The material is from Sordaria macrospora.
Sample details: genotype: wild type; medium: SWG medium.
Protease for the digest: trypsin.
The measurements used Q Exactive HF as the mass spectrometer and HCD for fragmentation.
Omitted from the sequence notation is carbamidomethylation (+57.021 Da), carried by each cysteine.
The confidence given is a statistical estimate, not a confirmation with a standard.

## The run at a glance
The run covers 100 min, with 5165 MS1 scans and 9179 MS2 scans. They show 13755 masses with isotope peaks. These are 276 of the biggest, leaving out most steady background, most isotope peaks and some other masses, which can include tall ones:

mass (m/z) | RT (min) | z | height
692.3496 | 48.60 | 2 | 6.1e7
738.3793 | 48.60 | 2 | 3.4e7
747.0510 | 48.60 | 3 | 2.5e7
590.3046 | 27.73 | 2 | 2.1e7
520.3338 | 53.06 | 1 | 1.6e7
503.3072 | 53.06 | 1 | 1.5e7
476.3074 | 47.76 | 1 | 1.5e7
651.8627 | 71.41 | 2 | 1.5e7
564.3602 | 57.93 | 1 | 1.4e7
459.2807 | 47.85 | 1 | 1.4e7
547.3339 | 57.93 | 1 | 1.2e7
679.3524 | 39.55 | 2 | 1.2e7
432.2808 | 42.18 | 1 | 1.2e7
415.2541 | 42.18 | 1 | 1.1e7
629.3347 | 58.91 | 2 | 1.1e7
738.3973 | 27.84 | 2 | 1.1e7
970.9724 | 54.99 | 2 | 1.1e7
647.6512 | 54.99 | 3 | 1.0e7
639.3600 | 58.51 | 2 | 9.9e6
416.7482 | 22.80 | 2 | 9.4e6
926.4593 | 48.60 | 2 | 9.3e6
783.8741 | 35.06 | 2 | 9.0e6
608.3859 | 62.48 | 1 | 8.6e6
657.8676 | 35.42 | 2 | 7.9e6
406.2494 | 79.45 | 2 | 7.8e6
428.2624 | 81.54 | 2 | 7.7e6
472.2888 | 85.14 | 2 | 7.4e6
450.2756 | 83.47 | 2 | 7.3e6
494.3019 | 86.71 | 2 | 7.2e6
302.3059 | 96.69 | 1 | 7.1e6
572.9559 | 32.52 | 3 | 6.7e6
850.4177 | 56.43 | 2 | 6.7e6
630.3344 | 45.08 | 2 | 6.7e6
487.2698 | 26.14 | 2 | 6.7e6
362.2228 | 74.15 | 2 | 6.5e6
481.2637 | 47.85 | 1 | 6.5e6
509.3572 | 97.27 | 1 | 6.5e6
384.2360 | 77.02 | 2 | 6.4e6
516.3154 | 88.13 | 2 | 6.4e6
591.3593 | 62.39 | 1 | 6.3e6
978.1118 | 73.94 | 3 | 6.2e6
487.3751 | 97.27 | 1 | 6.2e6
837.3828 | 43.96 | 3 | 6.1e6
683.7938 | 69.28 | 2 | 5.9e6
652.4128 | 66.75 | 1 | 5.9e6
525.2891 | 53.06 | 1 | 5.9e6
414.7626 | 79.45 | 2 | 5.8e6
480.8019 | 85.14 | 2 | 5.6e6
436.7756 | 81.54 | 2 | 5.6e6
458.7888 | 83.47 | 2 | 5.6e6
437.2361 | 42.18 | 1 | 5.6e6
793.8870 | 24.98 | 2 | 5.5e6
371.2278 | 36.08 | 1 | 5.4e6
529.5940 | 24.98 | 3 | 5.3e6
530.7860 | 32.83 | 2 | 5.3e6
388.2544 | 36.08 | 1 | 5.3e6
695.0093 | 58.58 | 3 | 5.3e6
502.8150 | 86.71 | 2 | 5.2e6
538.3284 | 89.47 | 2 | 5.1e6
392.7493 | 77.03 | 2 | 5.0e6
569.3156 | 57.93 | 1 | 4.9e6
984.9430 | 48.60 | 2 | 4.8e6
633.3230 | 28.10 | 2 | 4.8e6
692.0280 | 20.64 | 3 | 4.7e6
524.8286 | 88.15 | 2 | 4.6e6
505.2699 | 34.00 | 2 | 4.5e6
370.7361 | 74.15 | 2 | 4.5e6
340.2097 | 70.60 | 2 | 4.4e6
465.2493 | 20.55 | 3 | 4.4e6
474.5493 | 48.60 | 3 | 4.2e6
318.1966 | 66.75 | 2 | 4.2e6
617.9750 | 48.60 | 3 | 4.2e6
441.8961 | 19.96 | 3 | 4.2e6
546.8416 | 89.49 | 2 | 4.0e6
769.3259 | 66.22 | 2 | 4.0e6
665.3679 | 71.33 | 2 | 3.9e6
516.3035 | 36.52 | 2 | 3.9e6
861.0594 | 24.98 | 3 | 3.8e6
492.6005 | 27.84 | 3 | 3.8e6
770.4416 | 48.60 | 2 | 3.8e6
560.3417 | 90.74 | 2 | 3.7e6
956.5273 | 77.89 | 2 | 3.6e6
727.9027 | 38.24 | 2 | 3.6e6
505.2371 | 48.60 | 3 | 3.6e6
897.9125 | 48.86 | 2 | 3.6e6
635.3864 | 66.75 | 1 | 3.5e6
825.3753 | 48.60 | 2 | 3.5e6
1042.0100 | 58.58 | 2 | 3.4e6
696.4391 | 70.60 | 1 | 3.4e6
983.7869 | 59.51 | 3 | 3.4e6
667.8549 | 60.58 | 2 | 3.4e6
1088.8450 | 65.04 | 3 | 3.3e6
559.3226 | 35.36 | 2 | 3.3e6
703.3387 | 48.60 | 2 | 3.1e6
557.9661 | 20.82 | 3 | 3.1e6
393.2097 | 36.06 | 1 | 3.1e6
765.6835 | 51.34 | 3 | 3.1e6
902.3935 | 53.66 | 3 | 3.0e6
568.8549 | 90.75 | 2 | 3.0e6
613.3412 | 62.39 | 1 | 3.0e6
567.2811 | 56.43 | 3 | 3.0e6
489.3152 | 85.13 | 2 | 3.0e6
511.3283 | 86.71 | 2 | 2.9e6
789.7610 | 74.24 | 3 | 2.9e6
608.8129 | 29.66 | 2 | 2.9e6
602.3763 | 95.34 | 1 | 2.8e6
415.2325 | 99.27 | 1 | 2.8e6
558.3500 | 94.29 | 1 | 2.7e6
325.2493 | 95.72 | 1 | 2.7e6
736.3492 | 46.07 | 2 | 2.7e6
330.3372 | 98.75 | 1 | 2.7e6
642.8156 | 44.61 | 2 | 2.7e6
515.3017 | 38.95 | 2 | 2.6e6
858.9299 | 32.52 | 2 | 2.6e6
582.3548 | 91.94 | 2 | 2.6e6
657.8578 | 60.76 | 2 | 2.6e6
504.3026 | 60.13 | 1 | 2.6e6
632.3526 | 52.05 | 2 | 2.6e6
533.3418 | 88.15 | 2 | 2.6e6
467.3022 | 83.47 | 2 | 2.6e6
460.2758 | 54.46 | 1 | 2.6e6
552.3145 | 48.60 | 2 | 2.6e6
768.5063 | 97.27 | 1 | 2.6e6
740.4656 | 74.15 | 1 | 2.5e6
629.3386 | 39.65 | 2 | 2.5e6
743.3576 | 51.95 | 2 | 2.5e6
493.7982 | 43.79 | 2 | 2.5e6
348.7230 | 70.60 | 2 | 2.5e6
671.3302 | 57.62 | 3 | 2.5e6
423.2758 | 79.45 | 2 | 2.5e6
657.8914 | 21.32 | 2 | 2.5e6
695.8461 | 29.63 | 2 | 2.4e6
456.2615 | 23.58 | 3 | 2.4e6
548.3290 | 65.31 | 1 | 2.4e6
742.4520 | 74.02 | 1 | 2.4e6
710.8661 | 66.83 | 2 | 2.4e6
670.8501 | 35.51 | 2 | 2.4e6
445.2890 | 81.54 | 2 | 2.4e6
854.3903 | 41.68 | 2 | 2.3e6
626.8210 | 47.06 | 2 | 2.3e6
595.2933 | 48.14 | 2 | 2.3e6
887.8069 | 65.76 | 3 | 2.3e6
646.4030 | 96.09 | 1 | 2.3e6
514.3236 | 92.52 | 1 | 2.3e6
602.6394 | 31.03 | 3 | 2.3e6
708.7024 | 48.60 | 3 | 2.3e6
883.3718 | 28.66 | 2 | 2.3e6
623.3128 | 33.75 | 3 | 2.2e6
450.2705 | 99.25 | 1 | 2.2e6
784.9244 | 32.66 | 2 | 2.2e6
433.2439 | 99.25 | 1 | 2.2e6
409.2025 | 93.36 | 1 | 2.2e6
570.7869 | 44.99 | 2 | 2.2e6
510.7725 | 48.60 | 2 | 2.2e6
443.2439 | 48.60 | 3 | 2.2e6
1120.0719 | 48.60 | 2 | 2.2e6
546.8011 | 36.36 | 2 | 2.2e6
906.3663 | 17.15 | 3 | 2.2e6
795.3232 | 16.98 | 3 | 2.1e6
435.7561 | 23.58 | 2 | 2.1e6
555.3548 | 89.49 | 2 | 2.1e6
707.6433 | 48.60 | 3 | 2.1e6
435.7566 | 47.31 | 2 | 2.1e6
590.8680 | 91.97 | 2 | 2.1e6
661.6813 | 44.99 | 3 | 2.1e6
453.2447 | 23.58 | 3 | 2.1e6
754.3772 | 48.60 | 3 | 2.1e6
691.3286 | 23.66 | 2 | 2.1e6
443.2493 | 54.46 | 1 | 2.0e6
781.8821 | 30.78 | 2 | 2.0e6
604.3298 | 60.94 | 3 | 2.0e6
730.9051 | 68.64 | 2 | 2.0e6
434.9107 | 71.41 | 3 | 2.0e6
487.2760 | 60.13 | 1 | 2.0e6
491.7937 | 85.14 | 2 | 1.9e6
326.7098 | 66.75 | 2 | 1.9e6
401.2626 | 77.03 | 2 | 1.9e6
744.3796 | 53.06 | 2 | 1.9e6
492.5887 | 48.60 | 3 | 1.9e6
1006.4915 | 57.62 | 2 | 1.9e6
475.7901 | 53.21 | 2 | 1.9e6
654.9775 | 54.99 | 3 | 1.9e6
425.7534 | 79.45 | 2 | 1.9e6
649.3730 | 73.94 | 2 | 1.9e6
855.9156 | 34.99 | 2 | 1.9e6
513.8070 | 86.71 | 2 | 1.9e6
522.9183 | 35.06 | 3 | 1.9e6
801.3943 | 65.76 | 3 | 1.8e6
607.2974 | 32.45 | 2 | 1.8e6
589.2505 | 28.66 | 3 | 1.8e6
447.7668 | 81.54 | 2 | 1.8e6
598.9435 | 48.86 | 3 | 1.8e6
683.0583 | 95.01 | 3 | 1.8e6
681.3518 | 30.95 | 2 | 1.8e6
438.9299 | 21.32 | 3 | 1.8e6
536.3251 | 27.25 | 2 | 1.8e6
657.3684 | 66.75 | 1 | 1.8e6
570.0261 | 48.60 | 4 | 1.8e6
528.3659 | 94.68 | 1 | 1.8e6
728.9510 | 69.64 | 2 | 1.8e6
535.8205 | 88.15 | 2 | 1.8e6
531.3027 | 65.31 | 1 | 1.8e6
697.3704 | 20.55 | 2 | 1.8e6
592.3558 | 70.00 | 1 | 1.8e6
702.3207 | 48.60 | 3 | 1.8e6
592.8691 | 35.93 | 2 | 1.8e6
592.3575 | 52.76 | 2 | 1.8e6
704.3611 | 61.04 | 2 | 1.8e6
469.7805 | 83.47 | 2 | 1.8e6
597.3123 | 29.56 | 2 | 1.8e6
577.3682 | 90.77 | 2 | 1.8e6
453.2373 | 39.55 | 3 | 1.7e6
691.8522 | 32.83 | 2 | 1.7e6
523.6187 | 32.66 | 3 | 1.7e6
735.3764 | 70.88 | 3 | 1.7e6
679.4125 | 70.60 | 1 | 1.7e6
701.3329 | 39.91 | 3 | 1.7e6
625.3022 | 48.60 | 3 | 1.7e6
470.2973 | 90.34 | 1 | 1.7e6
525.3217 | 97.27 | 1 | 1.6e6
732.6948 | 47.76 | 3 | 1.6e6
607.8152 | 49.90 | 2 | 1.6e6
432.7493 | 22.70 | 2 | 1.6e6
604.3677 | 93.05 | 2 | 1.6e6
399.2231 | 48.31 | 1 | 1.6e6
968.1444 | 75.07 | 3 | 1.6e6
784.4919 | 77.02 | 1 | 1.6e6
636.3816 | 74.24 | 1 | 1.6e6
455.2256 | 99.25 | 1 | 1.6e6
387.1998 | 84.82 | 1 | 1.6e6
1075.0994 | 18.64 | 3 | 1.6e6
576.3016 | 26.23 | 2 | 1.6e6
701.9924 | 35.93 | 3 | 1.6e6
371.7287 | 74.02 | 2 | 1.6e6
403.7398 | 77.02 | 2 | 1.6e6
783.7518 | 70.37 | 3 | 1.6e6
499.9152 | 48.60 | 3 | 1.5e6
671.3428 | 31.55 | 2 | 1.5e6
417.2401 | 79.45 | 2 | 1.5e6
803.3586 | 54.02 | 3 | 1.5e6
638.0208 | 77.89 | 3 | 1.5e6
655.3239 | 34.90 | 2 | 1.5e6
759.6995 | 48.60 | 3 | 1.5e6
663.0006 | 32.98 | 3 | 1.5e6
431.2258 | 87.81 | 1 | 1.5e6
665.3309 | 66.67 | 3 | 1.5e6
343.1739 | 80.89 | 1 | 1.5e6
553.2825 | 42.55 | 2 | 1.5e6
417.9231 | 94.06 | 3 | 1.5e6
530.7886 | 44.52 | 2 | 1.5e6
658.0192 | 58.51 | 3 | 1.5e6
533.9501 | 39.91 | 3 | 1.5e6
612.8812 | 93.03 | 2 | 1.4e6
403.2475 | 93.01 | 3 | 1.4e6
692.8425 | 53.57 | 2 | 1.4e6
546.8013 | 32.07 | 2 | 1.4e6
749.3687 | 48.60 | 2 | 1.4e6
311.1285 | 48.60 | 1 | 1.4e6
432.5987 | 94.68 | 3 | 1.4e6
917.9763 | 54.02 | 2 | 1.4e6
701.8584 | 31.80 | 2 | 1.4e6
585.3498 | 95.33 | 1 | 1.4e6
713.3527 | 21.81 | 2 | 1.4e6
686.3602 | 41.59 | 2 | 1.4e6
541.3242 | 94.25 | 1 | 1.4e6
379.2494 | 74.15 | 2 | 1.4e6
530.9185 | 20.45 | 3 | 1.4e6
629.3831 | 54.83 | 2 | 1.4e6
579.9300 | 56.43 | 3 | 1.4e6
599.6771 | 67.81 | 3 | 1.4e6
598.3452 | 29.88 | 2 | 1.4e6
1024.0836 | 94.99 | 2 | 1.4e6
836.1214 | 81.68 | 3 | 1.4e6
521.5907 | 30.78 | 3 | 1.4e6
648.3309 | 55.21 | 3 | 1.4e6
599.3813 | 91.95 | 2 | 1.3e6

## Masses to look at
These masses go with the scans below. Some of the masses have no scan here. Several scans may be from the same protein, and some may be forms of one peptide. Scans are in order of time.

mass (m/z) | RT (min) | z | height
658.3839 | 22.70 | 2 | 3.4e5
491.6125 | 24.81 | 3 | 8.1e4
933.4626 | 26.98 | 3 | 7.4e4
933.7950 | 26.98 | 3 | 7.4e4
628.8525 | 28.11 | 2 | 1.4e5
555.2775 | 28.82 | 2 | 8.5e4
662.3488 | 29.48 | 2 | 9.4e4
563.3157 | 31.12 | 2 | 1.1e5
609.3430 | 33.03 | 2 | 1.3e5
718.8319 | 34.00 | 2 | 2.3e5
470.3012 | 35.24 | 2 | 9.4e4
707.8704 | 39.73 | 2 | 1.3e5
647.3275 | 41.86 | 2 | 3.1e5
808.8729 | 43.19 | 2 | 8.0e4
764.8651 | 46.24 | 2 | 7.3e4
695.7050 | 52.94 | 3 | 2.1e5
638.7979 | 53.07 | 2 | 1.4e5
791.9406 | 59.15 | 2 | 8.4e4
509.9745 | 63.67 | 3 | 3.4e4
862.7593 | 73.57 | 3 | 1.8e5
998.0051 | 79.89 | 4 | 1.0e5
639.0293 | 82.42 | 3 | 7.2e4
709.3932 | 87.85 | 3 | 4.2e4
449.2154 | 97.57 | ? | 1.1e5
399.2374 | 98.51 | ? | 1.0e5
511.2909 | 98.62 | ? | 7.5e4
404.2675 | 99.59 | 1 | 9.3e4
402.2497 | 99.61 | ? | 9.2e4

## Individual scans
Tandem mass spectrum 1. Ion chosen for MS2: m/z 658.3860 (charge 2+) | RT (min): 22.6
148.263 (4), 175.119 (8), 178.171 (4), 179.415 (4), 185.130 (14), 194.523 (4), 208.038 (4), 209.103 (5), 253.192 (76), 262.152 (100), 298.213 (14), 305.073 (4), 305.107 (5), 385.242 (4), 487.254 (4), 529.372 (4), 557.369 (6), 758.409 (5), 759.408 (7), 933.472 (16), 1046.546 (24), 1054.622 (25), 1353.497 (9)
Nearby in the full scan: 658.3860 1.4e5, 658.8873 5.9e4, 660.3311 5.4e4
Best match: no peptide assigned

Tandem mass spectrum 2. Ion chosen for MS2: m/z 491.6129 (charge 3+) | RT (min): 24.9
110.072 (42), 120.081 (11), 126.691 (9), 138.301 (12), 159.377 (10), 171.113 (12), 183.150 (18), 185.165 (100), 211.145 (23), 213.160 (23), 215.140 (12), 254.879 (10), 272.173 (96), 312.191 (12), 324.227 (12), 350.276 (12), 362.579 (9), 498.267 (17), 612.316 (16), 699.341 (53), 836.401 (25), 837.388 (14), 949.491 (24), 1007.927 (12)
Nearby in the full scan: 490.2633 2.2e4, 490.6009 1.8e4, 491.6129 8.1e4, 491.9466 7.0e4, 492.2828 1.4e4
Best match: VITPLLHSNPEPR
Conf.: near certain, 99%
Annotated peaks:
110.072 42 H immonium
120.081 11 n/a
126.691 9 n/a
138.301 12 n/a
159.377 10 n/a
171.113 12 n/a
183.150 18 internal PL-CO
185.165 100 a_2
211.145 23 internal PL
213.160 23 b_2
215.140 12 internal IT
254.879 10 n/a
272.173 96 y_2
312.191 12 internal ITP
324.227 12 internal PLL
350.276 12 n/a
362.579 9 n/a
498.267 17 y_4
612.316 16 y_5
699.341 53 y_6
836.401 25 y_7
837.388 14 n/a
949.491 24 y_8
1007.927 12 n/a

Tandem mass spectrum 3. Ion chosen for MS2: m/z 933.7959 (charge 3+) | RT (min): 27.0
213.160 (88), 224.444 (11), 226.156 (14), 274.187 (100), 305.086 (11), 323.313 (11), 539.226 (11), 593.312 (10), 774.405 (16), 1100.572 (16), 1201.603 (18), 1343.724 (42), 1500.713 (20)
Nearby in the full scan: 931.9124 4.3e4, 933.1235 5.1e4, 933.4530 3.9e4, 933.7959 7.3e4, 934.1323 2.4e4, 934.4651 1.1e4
Best match: LVVGDSNSGDQPKPSDTPTQGTVGADVR picked at isotope +2
Conf.: toss-up, 55%
Annotated peaks:
213.160 88 b_2
224.444 11 n/a
226.156 14 internal PK
274.187 100 y_2
305.086 11 n/a
323.313 11 n/a
539.226 11 n/a
593.312 10 n/a
774.405 16 y_8
1100.572 16 y_11
1201.603 18 y_12
1343.724 42 n/a
1500.713 20 y_15

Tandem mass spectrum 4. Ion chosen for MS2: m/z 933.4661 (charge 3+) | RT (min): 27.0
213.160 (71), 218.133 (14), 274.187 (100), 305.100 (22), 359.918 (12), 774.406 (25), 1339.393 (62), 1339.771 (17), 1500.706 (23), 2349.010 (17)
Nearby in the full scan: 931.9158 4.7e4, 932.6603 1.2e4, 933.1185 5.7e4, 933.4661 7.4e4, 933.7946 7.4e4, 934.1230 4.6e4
Best match: LVVGDSNSGDQPKPSDTPTQGTVGADVR picked at isotope +1
Conf.: toss-up, 55%
Annotated peaks:
213.160 71 b_2
218.133 14 n/a
274.187 100 y_2
305.100 22 n/a
359.918 12 n/a
774.406 25 y_8
1339.393 62 n/a
1339.771 17 n/a
1500.706 23 y_15
2349.010 17 n/a

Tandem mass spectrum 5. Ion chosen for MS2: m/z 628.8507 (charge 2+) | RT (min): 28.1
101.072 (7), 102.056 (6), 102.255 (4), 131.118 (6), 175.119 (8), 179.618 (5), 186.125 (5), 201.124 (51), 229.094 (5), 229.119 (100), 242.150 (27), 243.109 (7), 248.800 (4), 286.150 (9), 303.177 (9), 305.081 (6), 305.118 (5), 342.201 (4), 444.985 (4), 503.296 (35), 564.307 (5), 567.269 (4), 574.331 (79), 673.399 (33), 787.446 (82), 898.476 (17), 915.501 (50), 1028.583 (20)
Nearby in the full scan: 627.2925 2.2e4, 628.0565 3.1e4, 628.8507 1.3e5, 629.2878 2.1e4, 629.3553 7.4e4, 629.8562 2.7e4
Best match: VEIQNVASIQR
Conf.: near certain, 99%
Annotated peaks:
101.072 7 Q immonium
102.056 6 E immonium
102.255 4 n/a
131.118 6 n/a
175.119 8 y_1
179.618 5 n/a
186.125 5 n/a
201.124 51 a_2
229.094 5 n/a
229.119 100 b_2
242.150 27 internal IQ
243.109 7 internal QN
248.800 4 n/a
286.150 9 y_2-NH3
303.177 9 y_2
305.081 6 n/a
305.118 5 n/a
342.201 4 b_3
444.985 4 n/a
503.296 35 y_4
564.307 5 n/a
567.269 4 n/a
574.331 79 y_5
673.399 33 y_6
787.446 82 y_7
898.476 17 y_8-NH3
915.501 50 y_8
1028.583 20 y_9

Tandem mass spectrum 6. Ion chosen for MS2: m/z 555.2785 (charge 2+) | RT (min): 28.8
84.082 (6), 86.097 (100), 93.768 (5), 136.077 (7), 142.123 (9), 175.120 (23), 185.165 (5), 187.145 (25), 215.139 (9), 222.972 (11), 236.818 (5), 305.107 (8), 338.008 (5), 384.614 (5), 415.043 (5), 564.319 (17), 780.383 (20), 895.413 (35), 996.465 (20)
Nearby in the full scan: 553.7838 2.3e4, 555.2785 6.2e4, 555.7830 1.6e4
Best match: ITDSEIFER
Conf.: near certain, 99%
Annotated peaks:
84.082 6 n/a
86.097 100 L/I immonium
93.768 5 n/a
136.077 7 n/a
142.123 9 n/a
175.120 23 y_1
185.165 5 n/a
187.145 25 a_2
215.139 9 b_2
222.972 11 n/a
236.818 5 n/a
305.107 8 n/a
338.008 5 n/a
384.614 5 n/a
415.043 5 n/a
564.319 17 y_4
780.383 20 y_6
895.413 35 y_7
996.465 20 y_8

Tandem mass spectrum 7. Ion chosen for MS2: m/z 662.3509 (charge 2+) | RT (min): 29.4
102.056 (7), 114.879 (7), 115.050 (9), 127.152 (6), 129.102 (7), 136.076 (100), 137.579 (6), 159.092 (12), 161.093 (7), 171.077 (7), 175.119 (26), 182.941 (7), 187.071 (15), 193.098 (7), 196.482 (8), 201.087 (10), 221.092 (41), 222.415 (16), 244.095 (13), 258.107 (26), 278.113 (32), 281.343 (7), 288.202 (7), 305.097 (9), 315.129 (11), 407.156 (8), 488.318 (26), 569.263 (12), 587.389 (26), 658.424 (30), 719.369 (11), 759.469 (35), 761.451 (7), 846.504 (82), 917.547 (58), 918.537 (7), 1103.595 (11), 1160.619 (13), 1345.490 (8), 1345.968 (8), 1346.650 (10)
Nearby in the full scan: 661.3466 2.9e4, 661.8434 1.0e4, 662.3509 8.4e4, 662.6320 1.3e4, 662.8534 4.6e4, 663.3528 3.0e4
Best match: YGGEASTAVTVLR
Conf.: near certain, 99%
Annotated peaks:
102.056 7 E immonium
114.879 7 n/a
115.050 9 internal GG
127.152 6 n/a
129.102 7 n/a
136.076 100 Y immonium
137.579 6 n/a
159.092 12 n/a
161.093 7 n/a
171.077 7 n/a
175.119 26 y_1
182.941 7 n/a
187.071 15 internal GE
193.098 7 a_2
196.482 8 n/a
201.087 10 internal EA
221.092 41 b_2
222.415 16 n/a
244.095 13 internal GGE
258.107 26 internal GEA
278.113 32 b_3
281.343 7 n/a
288.202 7 y_2
305.097 9 n/a
315.129 11 internal GGEA
407.156 8 b_4
488.318 26 y_4
569.263 12 n/a
587.389 26 y_5
658.424 30 y_6
719.369 11 n/a
759.469 35 y_7
761.451 7 n/a
846.504 82 y_8
917.547 58 y_9
918.537 7 n/a
1103.595 11 y_11
1160.619 13 y_12
1345.490 8 n/a
1345.968 8 n/a
1346.650 10 n/a

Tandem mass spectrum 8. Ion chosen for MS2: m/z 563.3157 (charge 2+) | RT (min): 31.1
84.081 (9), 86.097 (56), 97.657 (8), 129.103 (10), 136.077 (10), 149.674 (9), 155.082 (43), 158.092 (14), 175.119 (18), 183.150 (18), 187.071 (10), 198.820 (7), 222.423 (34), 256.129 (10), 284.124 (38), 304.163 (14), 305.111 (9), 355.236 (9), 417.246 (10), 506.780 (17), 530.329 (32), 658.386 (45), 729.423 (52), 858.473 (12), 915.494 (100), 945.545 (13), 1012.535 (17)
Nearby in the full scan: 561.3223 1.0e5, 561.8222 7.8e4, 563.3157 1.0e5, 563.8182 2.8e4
Best match: LPGEAQLIER
Conf.: near certain, 99%
Annotated peaks:
84.081 9 n/a
86.097 56 L/I immonium
97.657 8 n/a
129.103 10 n/a
136.077 10 n/a
149.674 9 n/a
155.082 43 internal PG
158.092 14 y_1-NH3
175.119 18 y_1
183.150 18 a_2
187.071 10 internal GE
198.820 7 n/a
222.423 34 n/a
256.129 10 n/a
284.124 38 internal PGE
304.163 14 y_2
305.111 9 n/a
355.236 9 internal QLI
417.246 10 y_3
506.780 17 y_9^2
530.329 32 y_4
658.386 45 y_5
729.423 52 y_6
858.473 12 y_7
915.494 100 y_8
945.545 13 n/a
1012.535 17 y_9

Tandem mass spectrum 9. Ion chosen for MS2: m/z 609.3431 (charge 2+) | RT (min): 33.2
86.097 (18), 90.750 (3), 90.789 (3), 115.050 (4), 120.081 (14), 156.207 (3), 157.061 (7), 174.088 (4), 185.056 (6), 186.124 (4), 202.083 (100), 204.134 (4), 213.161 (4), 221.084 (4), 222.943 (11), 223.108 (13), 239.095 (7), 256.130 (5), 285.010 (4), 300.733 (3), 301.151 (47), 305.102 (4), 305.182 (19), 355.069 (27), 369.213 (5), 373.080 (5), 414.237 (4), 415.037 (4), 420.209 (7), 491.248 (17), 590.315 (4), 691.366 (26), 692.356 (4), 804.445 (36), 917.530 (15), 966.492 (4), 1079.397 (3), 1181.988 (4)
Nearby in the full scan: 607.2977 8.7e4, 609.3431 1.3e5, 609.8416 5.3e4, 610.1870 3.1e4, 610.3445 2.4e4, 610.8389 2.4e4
Best match: SNVILTVADTGK
Conf.: near certain, 99%
Annotated peaks:
86.097 18 L/I immonium
90.750 3 n/a
90.789 3 n/a
115.050 4 n/a
120.081 14 n/a
156.207 3 n/a
157.061 7 n/a
174.088 4 a_2
185.056 6 b_2-NH3
186.124 4 y_2-H2O
202.083 100 b_2
204.134 4 y_2
213.161 4 internal VI
221.084 4 n/a
222.943 11 n/a
223.108 13 n/a
239.095 7 n/a
256.130 5 n/a
285.010 4 n/a
300.733 3 n/a
301.151 47 b_3
305.102 4 n/a
305.182 19 y_3
355.069 27 n/a
369.213 5 n/a
373.080 5 n/a
414.237 4 b_4
415.037 4 n/a
420.209 7 y_4
491.248 17 y_5
590.315 4 y_6
691.366 26 y_7
692.356 4 n/a
804.445 36 y_8
917.530 15 y_9
966.492 4 n/a
1079.397 3 n/a
1181.988 4 n/a

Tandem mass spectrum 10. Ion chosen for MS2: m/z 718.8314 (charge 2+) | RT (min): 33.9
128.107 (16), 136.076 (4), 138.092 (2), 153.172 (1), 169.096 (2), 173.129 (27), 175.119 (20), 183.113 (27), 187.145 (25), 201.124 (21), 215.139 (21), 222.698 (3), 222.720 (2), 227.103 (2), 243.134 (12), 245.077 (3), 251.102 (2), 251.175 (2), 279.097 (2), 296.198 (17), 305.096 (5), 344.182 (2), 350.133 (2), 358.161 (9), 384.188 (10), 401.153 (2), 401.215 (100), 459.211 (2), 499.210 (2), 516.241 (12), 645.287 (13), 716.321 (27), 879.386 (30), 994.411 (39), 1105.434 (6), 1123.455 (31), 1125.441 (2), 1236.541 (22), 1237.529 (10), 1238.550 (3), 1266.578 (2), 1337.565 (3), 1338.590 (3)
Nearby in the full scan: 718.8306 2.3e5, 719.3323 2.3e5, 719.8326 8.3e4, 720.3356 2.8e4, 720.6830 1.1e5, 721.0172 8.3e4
Best match: VTLEDYAEDPER
Conf.: near certain, 99%
Annotated peaks:
128.107 16 n/a
136.076 4 Y immonium
138.092 2 n/a
153.172 1 n/a
169.096 2 n/a
173.129 27 a_2
175.119 20 y_1
183.113 27 b_2-H2O
187.145 25 internal TL-CO
201.124 21 b_2
215.139 21 internal TL
222.698 3 n/a
222.720 2 n/a
227.103 2 internal PE
243.134 12 internal LE
245.077 3 internal ED
251.102 2 internal DY-CO
251.175 2 n/a
279.097 2 internal DY
296.198 17 b_3-H2O
305.096 5 n/a
344.182 2 internal TLE
350.133 2 internal DYA
358.161 9 internal LED
384.188 10 y_3-NH3
401.153 2 n/a
401.215 100 y_3
459.211 2 internal TLED
499.210 2 y_4-NH3
516.241 12 y_4
645.287 13 y_5
716.321 27 y_6
879.386 30 y_7
994.411 39 y_8
1105.434 6 n/a
1123.455 31 y_9
1125.441 2 n/a
1236.541 22 y_10
1237.529 10 n/a
1238.550 3 n/a
1266.578 2 n/a
1337.565 3 n/a
1338.590 3 n/a

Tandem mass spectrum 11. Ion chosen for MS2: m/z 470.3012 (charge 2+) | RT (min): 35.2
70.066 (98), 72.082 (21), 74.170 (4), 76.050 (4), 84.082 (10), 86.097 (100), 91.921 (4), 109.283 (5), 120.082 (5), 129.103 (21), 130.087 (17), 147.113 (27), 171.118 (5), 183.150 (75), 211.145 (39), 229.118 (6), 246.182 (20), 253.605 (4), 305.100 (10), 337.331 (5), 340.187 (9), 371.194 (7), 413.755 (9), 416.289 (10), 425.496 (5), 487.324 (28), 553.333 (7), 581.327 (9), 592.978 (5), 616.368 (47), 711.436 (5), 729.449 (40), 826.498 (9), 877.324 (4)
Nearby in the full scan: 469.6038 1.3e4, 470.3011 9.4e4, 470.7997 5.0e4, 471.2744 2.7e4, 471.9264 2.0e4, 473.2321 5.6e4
Best match: LPLEAGLVK
Conf.: near certain, 99%
Annotated peaks:
70.066 98 P immonium
72.082 21 V immonium
74.170 4 n/a
76.050 4 n/a
84.082 10 K-NH3 immonium
86.097 100 L/I immonium
91.921 4 n/a
109.283 5 n/a
120.082 5 n/a
129.103 21 y_1-H2O
130.087 17 y_1-NH3
147.113 27 y_1
171.118 5 n/a
183.150 75 a_2
211.145 39 b_2
229.118 6 n/a
246.182 20 y_2
253.605 4 n/a
305.100 10 n/a
337.331 5 n/a
340.187 9 internal PLE
371.194 7 internal LEAG
413.755 9 y_8^2
416.289 10 y_4
425.496 5 n/a
487.324 28 y_5
553.333 7 a_6
581.327 9 b_6
592.978 5 n/a
616.368 47 y_6
711.436 5 y_7-H2O
729.449 40 y_7
826.498 9 y_8
877.324 4 n/a

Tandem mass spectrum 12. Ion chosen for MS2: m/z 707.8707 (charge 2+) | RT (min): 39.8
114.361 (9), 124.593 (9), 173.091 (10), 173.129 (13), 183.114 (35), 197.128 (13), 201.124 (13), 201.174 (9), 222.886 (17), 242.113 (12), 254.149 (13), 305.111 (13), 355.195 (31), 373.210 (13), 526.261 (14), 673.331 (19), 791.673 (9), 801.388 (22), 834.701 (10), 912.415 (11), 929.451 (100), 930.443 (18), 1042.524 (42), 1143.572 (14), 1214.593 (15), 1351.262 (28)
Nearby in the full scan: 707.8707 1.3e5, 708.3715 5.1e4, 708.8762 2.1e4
Best match: LSATIQQFYSTR
Conf.: near certain, 99%
Annotated peaks:
114.361 9 n/a
124.593 9 n/a
173.091 10 internal AT
173.129 13 a_2
183.114 35 b_2-H2O
197.128 13 n/a
201.124 13 b_2
201.174 9 n/a
222.886 17 n/a
242.113 12 n/a
254.149 13 b_3-H2O
305.111 13 n/a
355.195 31 b_4-H2O
373.210 13 b_4
526.261 14 y_4
673.331 19 y_5
791.673 9 n/a
801.388 22 y_6
834.701 10 n/a
912.415 11 y_7-NH3
929.451 100 y_7
930.443 18 n/a
1042.524 42 y_8
1143.572 14 y_9
1214.593 15 y_10
1351.262 28 n/a

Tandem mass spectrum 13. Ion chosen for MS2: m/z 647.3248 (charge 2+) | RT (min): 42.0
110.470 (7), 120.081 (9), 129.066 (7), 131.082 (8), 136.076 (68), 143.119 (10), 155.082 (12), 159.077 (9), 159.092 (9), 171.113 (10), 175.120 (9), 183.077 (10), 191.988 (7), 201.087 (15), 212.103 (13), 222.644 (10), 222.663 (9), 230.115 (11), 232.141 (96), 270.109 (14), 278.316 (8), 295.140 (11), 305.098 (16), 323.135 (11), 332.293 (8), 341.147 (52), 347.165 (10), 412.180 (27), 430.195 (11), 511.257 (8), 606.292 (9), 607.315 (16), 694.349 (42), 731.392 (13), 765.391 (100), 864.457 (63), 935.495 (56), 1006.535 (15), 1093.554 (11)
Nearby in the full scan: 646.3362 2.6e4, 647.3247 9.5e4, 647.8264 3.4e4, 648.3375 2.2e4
Best match: no reliable match

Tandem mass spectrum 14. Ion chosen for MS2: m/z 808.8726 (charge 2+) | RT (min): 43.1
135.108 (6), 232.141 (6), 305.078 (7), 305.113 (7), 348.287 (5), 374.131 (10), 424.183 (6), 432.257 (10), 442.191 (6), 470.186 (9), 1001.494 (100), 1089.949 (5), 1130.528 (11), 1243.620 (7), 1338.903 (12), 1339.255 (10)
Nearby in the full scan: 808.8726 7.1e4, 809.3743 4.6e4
Best match: DSGNLEPDEIDSIGR
Conf.: very likely, 90%
Annotated peaks:
135.108 6 n/a
232.141 6 y_2
305.078 7 n/a
305.113 7 n/a
348.287 5 n/a
374.131 10 b_4
424.183 6 n/a
432.257 10 y_4
442.191 6 n/a
470.186 9 b_5-NH3
1001.494 100 y_9
1089.949 5 n/a
1130.528 11 y_10
1243.620 7 y_11
1338.903 12 n/a
1339.255 10 n/a

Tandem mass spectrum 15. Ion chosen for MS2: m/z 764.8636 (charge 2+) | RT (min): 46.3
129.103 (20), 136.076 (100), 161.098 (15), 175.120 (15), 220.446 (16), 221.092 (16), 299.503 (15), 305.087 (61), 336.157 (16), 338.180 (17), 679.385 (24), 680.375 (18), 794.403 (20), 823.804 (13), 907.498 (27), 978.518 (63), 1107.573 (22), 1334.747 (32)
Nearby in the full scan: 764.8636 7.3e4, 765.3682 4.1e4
Best match: YGNSEALDELVYR
Conf.: very likely, 90%
Annotated peaks:
129.103 20 n/a
136.076 100 Y immonium
161.098 15 n/a
175.120 15 y_1
220.446 16 n/a
221.092 16 b_2
299.503 15 n/a
305.087 61 n/a
336.157 16 n/a
338.180 17 y_2
679.385 24 y_5
680.375 18 n/a
794.403 20 y_6
823.804 13 n/a
907.498 27 y_7
978.518 63 y_8
1107.573 22 y_9
1334.747 32 n/a

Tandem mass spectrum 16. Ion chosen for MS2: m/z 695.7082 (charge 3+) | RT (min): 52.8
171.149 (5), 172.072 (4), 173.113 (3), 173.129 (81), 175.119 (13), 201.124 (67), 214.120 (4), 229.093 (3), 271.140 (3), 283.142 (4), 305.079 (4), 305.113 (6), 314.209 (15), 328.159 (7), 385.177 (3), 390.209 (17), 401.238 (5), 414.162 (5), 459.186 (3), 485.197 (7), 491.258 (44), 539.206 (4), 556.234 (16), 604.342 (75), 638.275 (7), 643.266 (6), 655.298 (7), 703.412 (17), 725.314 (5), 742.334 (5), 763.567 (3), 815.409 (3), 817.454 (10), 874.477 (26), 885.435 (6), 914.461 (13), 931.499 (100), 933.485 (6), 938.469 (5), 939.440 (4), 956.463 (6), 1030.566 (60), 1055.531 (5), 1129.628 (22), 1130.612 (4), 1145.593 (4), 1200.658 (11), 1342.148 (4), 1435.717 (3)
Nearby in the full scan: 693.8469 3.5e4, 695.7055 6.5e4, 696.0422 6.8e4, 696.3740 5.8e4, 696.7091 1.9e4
Best match: SLLSPSDNAAVVGGNVLTSQR
Conf.: near certain, 99%
Annotated peaks:
171.149 5 n/a
172.072 4 internal GN
173.113 3 n/a
173.129 81 a_2
175.119 13 y_1
201.124 67 b_2
214.120 4 internal NV
229.093 3 internal GGN
271.140 3 internal GNV
283.142 4 n/a
305.079 4 n/a
305.113 6 n/a
314.209 15 b_3
328.159 7 internal VGGN
385.177 3 n/a
390.209 17 y_3
401.238 5 b_4
414.162 5 internal PSDN
459.186 3 n/a
485.197 7 internal PSDNA
491.258 44 y_4
539.206 4 n/a
556.234 16 internal PSDNAA
604.342 75 y_5
638.275 7 n/a
643.266 6 n/a
655.298 7 n/a
703.412 17 y_6
725.314 5 n/a
742.334 5 n/a
763.567 3 n/a
815.409 3 n/a
817.454 10 y_7
874.477 26 y_8
885.435 6 b_9
914.461 13 y_9-NH3
931.499 100 y_9
933.485 6 n/a
938.469 5 b_10-H2O
939.440 4 b_10-NH3
956.463 6 b_10
1030.566 60 y_10
1055.531 5 b_11
1129.628 22 y_11
1130.612 4 n/a
1145.593 4 n/a
1200.658 11 y_12
1342.148 4 n/a
1435.717 3 n/a

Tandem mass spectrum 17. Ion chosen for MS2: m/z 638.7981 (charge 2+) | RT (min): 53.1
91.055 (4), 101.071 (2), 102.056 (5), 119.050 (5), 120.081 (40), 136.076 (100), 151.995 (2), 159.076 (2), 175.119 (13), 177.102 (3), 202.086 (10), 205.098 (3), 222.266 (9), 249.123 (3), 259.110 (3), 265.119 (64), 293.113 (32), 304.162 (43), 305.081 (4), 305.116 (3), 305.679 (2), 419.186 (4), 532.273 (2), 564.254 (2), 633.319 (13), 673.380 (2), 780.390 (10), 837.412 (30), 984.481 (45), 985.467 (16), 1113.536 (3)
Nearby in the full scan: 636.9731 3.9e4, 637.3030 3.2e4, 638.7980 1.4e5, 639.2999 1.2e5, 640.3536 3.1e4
Best match: YEFGFTLDER
Conf.: near certain, 99%
Annotated peaks:
91.055 4 n/a
101.071 2 n/a
102.056 5 E immonium
119.050 5 n/a
120.081 40 F immonium
136.076 100 Y immonium
151.995 2 n/a
159.076 2 n/a
175.119 13 y_1
177.102 3 internal FG-CO
202.086 10 n/a
205.098 3 internal FG
222.266 9 n/a
249.123 3 internal FT
259.110 3 n/a
265.119 64 a_2
293.113 32 b_2
304.162 43 y_2
305.081 4 n/a
305.116 3 n/a
305.679 2 n/a
419.186 4 y_3
532.273 2 y_4
564.254 2 n/a
633.319 13 y_5
673.380 2 n/a
780.390 10 y_6
837.412 30 y_7
984.481 45 y_8
985.467 16 n/a
1113.536 3 n/a

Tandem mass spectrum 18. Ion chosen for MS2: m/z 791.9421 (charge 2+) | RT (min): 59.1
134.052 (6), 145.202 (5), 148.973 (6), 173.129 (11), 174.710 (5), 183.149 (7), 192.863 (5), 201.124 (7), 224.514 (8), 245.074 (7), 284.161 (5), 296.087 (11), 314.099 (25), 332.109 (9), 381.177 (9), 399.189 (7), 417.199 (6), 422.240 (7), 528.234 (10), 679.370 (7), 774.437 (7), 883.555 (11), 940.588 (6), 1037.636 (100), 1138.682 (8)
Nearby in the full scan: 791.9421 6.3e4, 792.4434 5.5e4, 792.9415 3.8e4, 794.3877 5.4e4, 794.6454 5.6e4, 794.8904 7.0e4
Best match: EDSLTPGPGLGLSIVK
Conf.: very likely, 90%
Annotated peaks:
134.052 6 n/a
145.202 5 n/a
148.973 6 n/a
173.129 11 internal SL-CO
174.710 5 n/a
183.149 7 n/a
192.863 5 n/a
201.124 7 internal SL
224.514 8 n/a
245.074 7 b_2
284.161 5 n/a
296.087 11 n/a
314.099 25 b_3-H2O
332.109 9 b_3
381.177 9 n/a
399.189 7 n/a
417.199 6 internal DSLT
422.240 7 internal PGPGL
528.234 10 b_5-H2O
679.370 7 n/a
774.437 7 n/a
883.555 11 y_9
940.588 6 y_10
1037.636 100 y_11
1138.682 8 y_12

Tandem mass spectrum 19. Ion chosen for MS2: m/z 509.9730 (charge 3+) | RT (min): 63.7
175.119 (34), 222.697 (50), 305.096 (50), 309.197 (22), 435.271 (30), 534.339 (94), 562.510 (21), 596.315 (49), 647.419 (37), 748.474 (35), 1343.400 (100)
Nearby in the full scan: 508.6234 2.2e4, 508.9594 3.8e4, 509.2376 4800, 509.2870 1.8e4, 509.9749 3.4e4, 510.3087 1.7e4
Best match: DVRPQLATLVLFR
Conf.: near certain, 99%
Annotated peaks:
175.119 34 y_1
222.697 50 n/a
305.096 50 n/a
309.197 22 n/a
435.271 30 y_3
534.339 94 y_4
562.510 21 n/a
596.315 49 b_5
647.419 37 y_5
748.474 35 y_6
1343.400 100 n/a

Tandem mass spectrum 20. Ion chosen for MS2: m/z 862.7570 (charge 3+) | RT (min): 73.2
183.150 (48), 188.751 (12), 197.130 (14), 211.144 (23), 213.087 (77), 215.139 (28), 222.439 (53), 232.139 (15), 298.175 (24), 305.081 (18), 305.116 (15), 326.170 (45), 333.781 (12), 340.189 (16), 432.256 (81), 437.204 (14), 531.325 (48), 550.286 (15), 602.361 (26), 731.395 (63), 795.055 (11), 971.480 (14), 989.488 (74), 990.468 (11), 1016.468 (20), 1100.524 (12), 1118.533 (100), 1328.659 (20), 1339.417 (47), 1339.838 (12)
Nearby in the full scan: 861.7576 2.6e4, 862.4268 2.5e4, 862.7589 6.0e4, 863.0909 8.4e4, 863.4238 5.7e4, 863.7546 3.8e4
Best match: ELPDIYLQDGNPIEEEEAVSLGR
Conf.: very likely, 90%
Annotated peaks:
183.150 48 internal LP-CO
188.751 12 n/a
197.130 14 n/a
211.144 23 internal LP
213.087 77 internal PD
215.139 28 a_2
222.439 53 n/a
232.139 15 y_2
298.175 24 n/a
305.081 18 n/a
305.116 15 n/a
326.170 45 internal LPD
333.781 12 n/a
340.189 16 b_3
432.256 81 y_4
437.204 14 b_4-H2O
531.325 48 y_5
550.286 15 b_5-H2O
602.361 26 y_6
731.395 63 y_7
795.055 11 n/a
971.480 14 y_9-H2O
989.488 74 y_9
990.468 11 n/a
1016.468 20 n/a
1100.524 12 y_10-H2O
1118.533 100 y_10
1328.659 20 y_12
1339.417 47 n/a
1339.838 12 n/a

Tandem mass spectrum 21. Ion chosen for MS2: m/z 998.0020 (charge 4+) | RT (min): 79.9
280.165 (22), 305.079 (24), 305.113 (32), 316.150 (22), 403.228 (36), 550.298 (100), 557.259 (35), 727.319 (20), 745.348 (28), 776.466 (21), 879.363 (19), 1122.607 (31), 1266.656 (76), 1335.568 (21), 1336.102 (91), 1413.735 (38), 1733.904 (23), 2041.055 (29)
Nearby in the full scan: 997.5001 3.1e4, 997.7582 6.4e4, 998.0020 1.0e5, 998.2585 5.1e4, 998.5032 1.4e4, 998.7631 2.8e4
Best match: unassigned

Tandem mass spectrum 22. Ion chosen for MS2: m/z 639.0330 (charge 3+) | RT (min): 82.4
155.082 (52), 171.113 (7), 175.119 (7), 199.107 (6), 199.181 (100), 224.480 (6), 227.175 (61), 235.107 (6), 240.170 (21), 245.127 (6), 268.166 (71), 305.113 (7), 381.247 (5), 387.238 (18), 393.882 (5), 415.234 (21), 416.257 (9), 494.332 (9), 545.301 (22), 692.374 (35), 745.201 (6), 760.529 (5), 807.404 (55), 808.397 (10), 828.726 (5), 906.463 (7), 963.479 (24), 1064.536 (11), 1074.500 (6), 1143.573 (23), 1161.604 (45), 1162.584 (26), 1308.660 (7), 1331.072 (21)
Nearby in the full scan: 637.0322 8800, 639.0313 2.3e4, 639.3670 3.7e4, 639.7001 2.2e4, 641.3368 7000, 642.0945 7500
Best match: LIIPGIFPTGVDFEQLR
Conf.: near certain, 99%
Annotated peaks:
155.082 52 internal PG
171.113 7 internal GI
175.119 7 y_1
199.107 6 internal PT
199.181 100 a_2
224.480 6 n/a
227.175 61 b_2
235.107 6 n/a
240.170 21 n/a
245.127 6 internal FP
268.166 71 internal IPG
305.113 7 n/a
381.247 5 internal IIPG
387.238 18 n/a
393.882 5 n/a
415.234 21 internal PGIF
416.257 9 y_3
494.332 9 b_5
545.301 22 y_4
692.374 35 y_5
745.201 6 n/a
760.529 5 n/a
807.404 55 y_6
808.397 10 n/a
828.726 5 n/a
906.463 7 y_7
963.479 24 y_8
1064.536 11 y_9
1074.500 6 n/a
1143.573 23 y_10-H2O
1161.604 45 y_10
1162.584 26 n/a
1308.660 7 y_11
1331.072 21 n/a

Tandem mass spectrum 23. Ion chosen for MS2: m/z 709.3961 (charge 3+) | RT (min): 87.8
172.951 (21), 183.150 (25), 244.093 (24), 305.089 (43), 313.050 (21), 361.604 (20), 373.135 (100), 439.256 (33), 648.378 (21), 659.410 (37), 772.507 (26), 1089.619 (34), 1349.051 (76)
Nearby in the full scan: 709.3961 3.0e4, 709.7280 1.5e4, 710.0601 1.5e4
Best match: DQEIPLVEIDTTLAGTLGLK
Conf.: very likely, 90%
Annotated peaks:
172.951 21 n/a
183.150 25 n/a
244.093 24 b_2
305.089 43 n/a
313.050 21 n/a
361.604 20 n/a
373.135 100 b_3
439.256 33 internal PLVE
648.378 21 n/a
659.410 37 y_7
772.507 26 n/a
1089.619 34 y_11
1349.051 76 n/a

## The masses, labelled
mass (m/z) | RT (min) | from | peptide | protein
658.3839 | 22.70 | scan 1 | unassigned | -
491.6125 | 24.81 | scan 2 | VITPLLHSNPEPR | histidine kinase (A0A8S8ZIW5)
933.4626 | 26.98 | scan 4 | LVVGDSNSGDQPKPSDTPTQGTVGADVR picked at isotope +1 (uncertain) | histidine kinase (A0A8S8ZIW5), if the peptide is right
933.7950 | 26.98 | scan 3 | LVVGDSNSGDQPKPSDTPTQGTVGADVR picked at isotope +2 (uncertain) | histidine kinase (A0A8S8ZIW5), if the peptide is right
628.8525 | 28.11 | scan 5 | VEIQNVASIQR | SNF2 protein (A0A8S8ZZ32)
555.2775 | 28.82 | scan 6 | ITDSEIFER | 5-oxoprolinase (A0A8S8ZXX1)
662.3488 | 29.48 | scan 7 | YGGEASTAVTVLR | SCD domain-containing protein (A0A8S8ZYE5)
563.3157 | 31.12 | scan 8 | LPGEAQLIER | SEC7 domain-containing protein (A0A8S9A345)
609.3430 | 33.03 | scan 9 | SNVILTVADTGK | histidine kinase (A0A8S8ZIW5)
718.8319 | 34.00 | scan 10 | VTLEDYAEDPER | 5-oxoprolinase (A0A8S8ZXX1)
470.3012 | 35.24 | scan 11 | LPLEAGLVK | SNF2 protein (A0A8S8ZZ32)
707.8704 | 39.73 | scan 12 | LSATIQQFYSTR | SNF2 protein (A0A8S8ZZ32)
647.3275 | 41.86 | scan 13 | unassigned | -
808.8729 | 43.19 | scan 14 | DSGNLEPDEIDSIGR | SCD domain-containing protein (A0A8S8ZYE5)
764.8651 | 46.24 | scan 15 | YGNSEALDELVYR | SEC7 domain-containing protein (A0A8S9A345)
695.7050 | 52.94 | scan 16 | SLLSPSDNAAVVGGNVLTSQR | 5-oxoprolinase (A0A8S8ZXX1)
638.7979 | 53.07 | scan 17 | YEFGFTLDER | 5-oxoprolinase (A0A8S8ZXX1)
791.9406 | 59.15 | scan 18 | EDSLTPGPGLGLSIVK | histidine kinase (A0A8S8ZIW5)
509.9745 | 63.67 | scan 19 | DVRPQLATLVLFR | SEC7 domain-containing protein (A0A8S9A345)
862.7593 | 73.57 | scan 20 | ELPDIYLQDGNPIEEEEAVSLGR | SNF2 protein (A0A8S8ZZ32)
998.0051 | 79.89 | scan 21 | unassigned | -
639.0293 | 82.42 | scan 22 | LIIPGIFPTGVDFEQLR | SNF2 protein (A0A8S8ZZ32)
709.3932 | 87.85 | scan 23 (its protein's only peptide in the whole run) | DQEIPLVEIDTTLAGTLGLK | Peroxisomal ATPase PEX1 (A0A8S8ZSN9) (rests on one peptide)
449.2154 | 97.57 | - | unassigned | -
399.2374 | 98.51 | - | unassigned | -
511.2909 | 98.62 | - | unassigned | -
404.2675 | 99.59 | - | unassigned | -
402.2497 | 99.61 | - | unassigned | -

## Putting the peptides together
- Scans 2, 9 and 18: 3 peptides of histidine kinase (SMACR_07859, A0A8S8ZIW5). These scans cover residues 870-881, 899-914 and 938-950 of its 1768 residues. Scans 3 and 4 may belong here too.
- Scans 5, 11, 12, 20 and 22: 5 peptides of SNF2 protein (SMACR_05323, A0A8S8ZZ32). These scans cover residues 228-236, 251-267, 396-406, 679-690 and 1093-1115 of its 1486 residues.
- Scans 6, 10, 16 and 17: 4 peptides of 5-oxoprolinase (SMACR_03136, A0A8S8ZXX1). These scans cover residues 141-152, 648-657, 1104-1124 and 1194-1202 of its 1364 residues.
- Scans 7 and 14: 2 peptides of SCD domain-containing protein (SMACR_03947, A0A8S8ZYE5). These scans cover residues 485-499 and 715-727 of its 1232 residues.
- Scans 8, 15 and 19: 3 peptides of SEC7 domain-containing protein (SMACR_03809, A0A8S9A345). These scans cover residues 764-773, 940-952 and 992-1004 of its 1639 residues.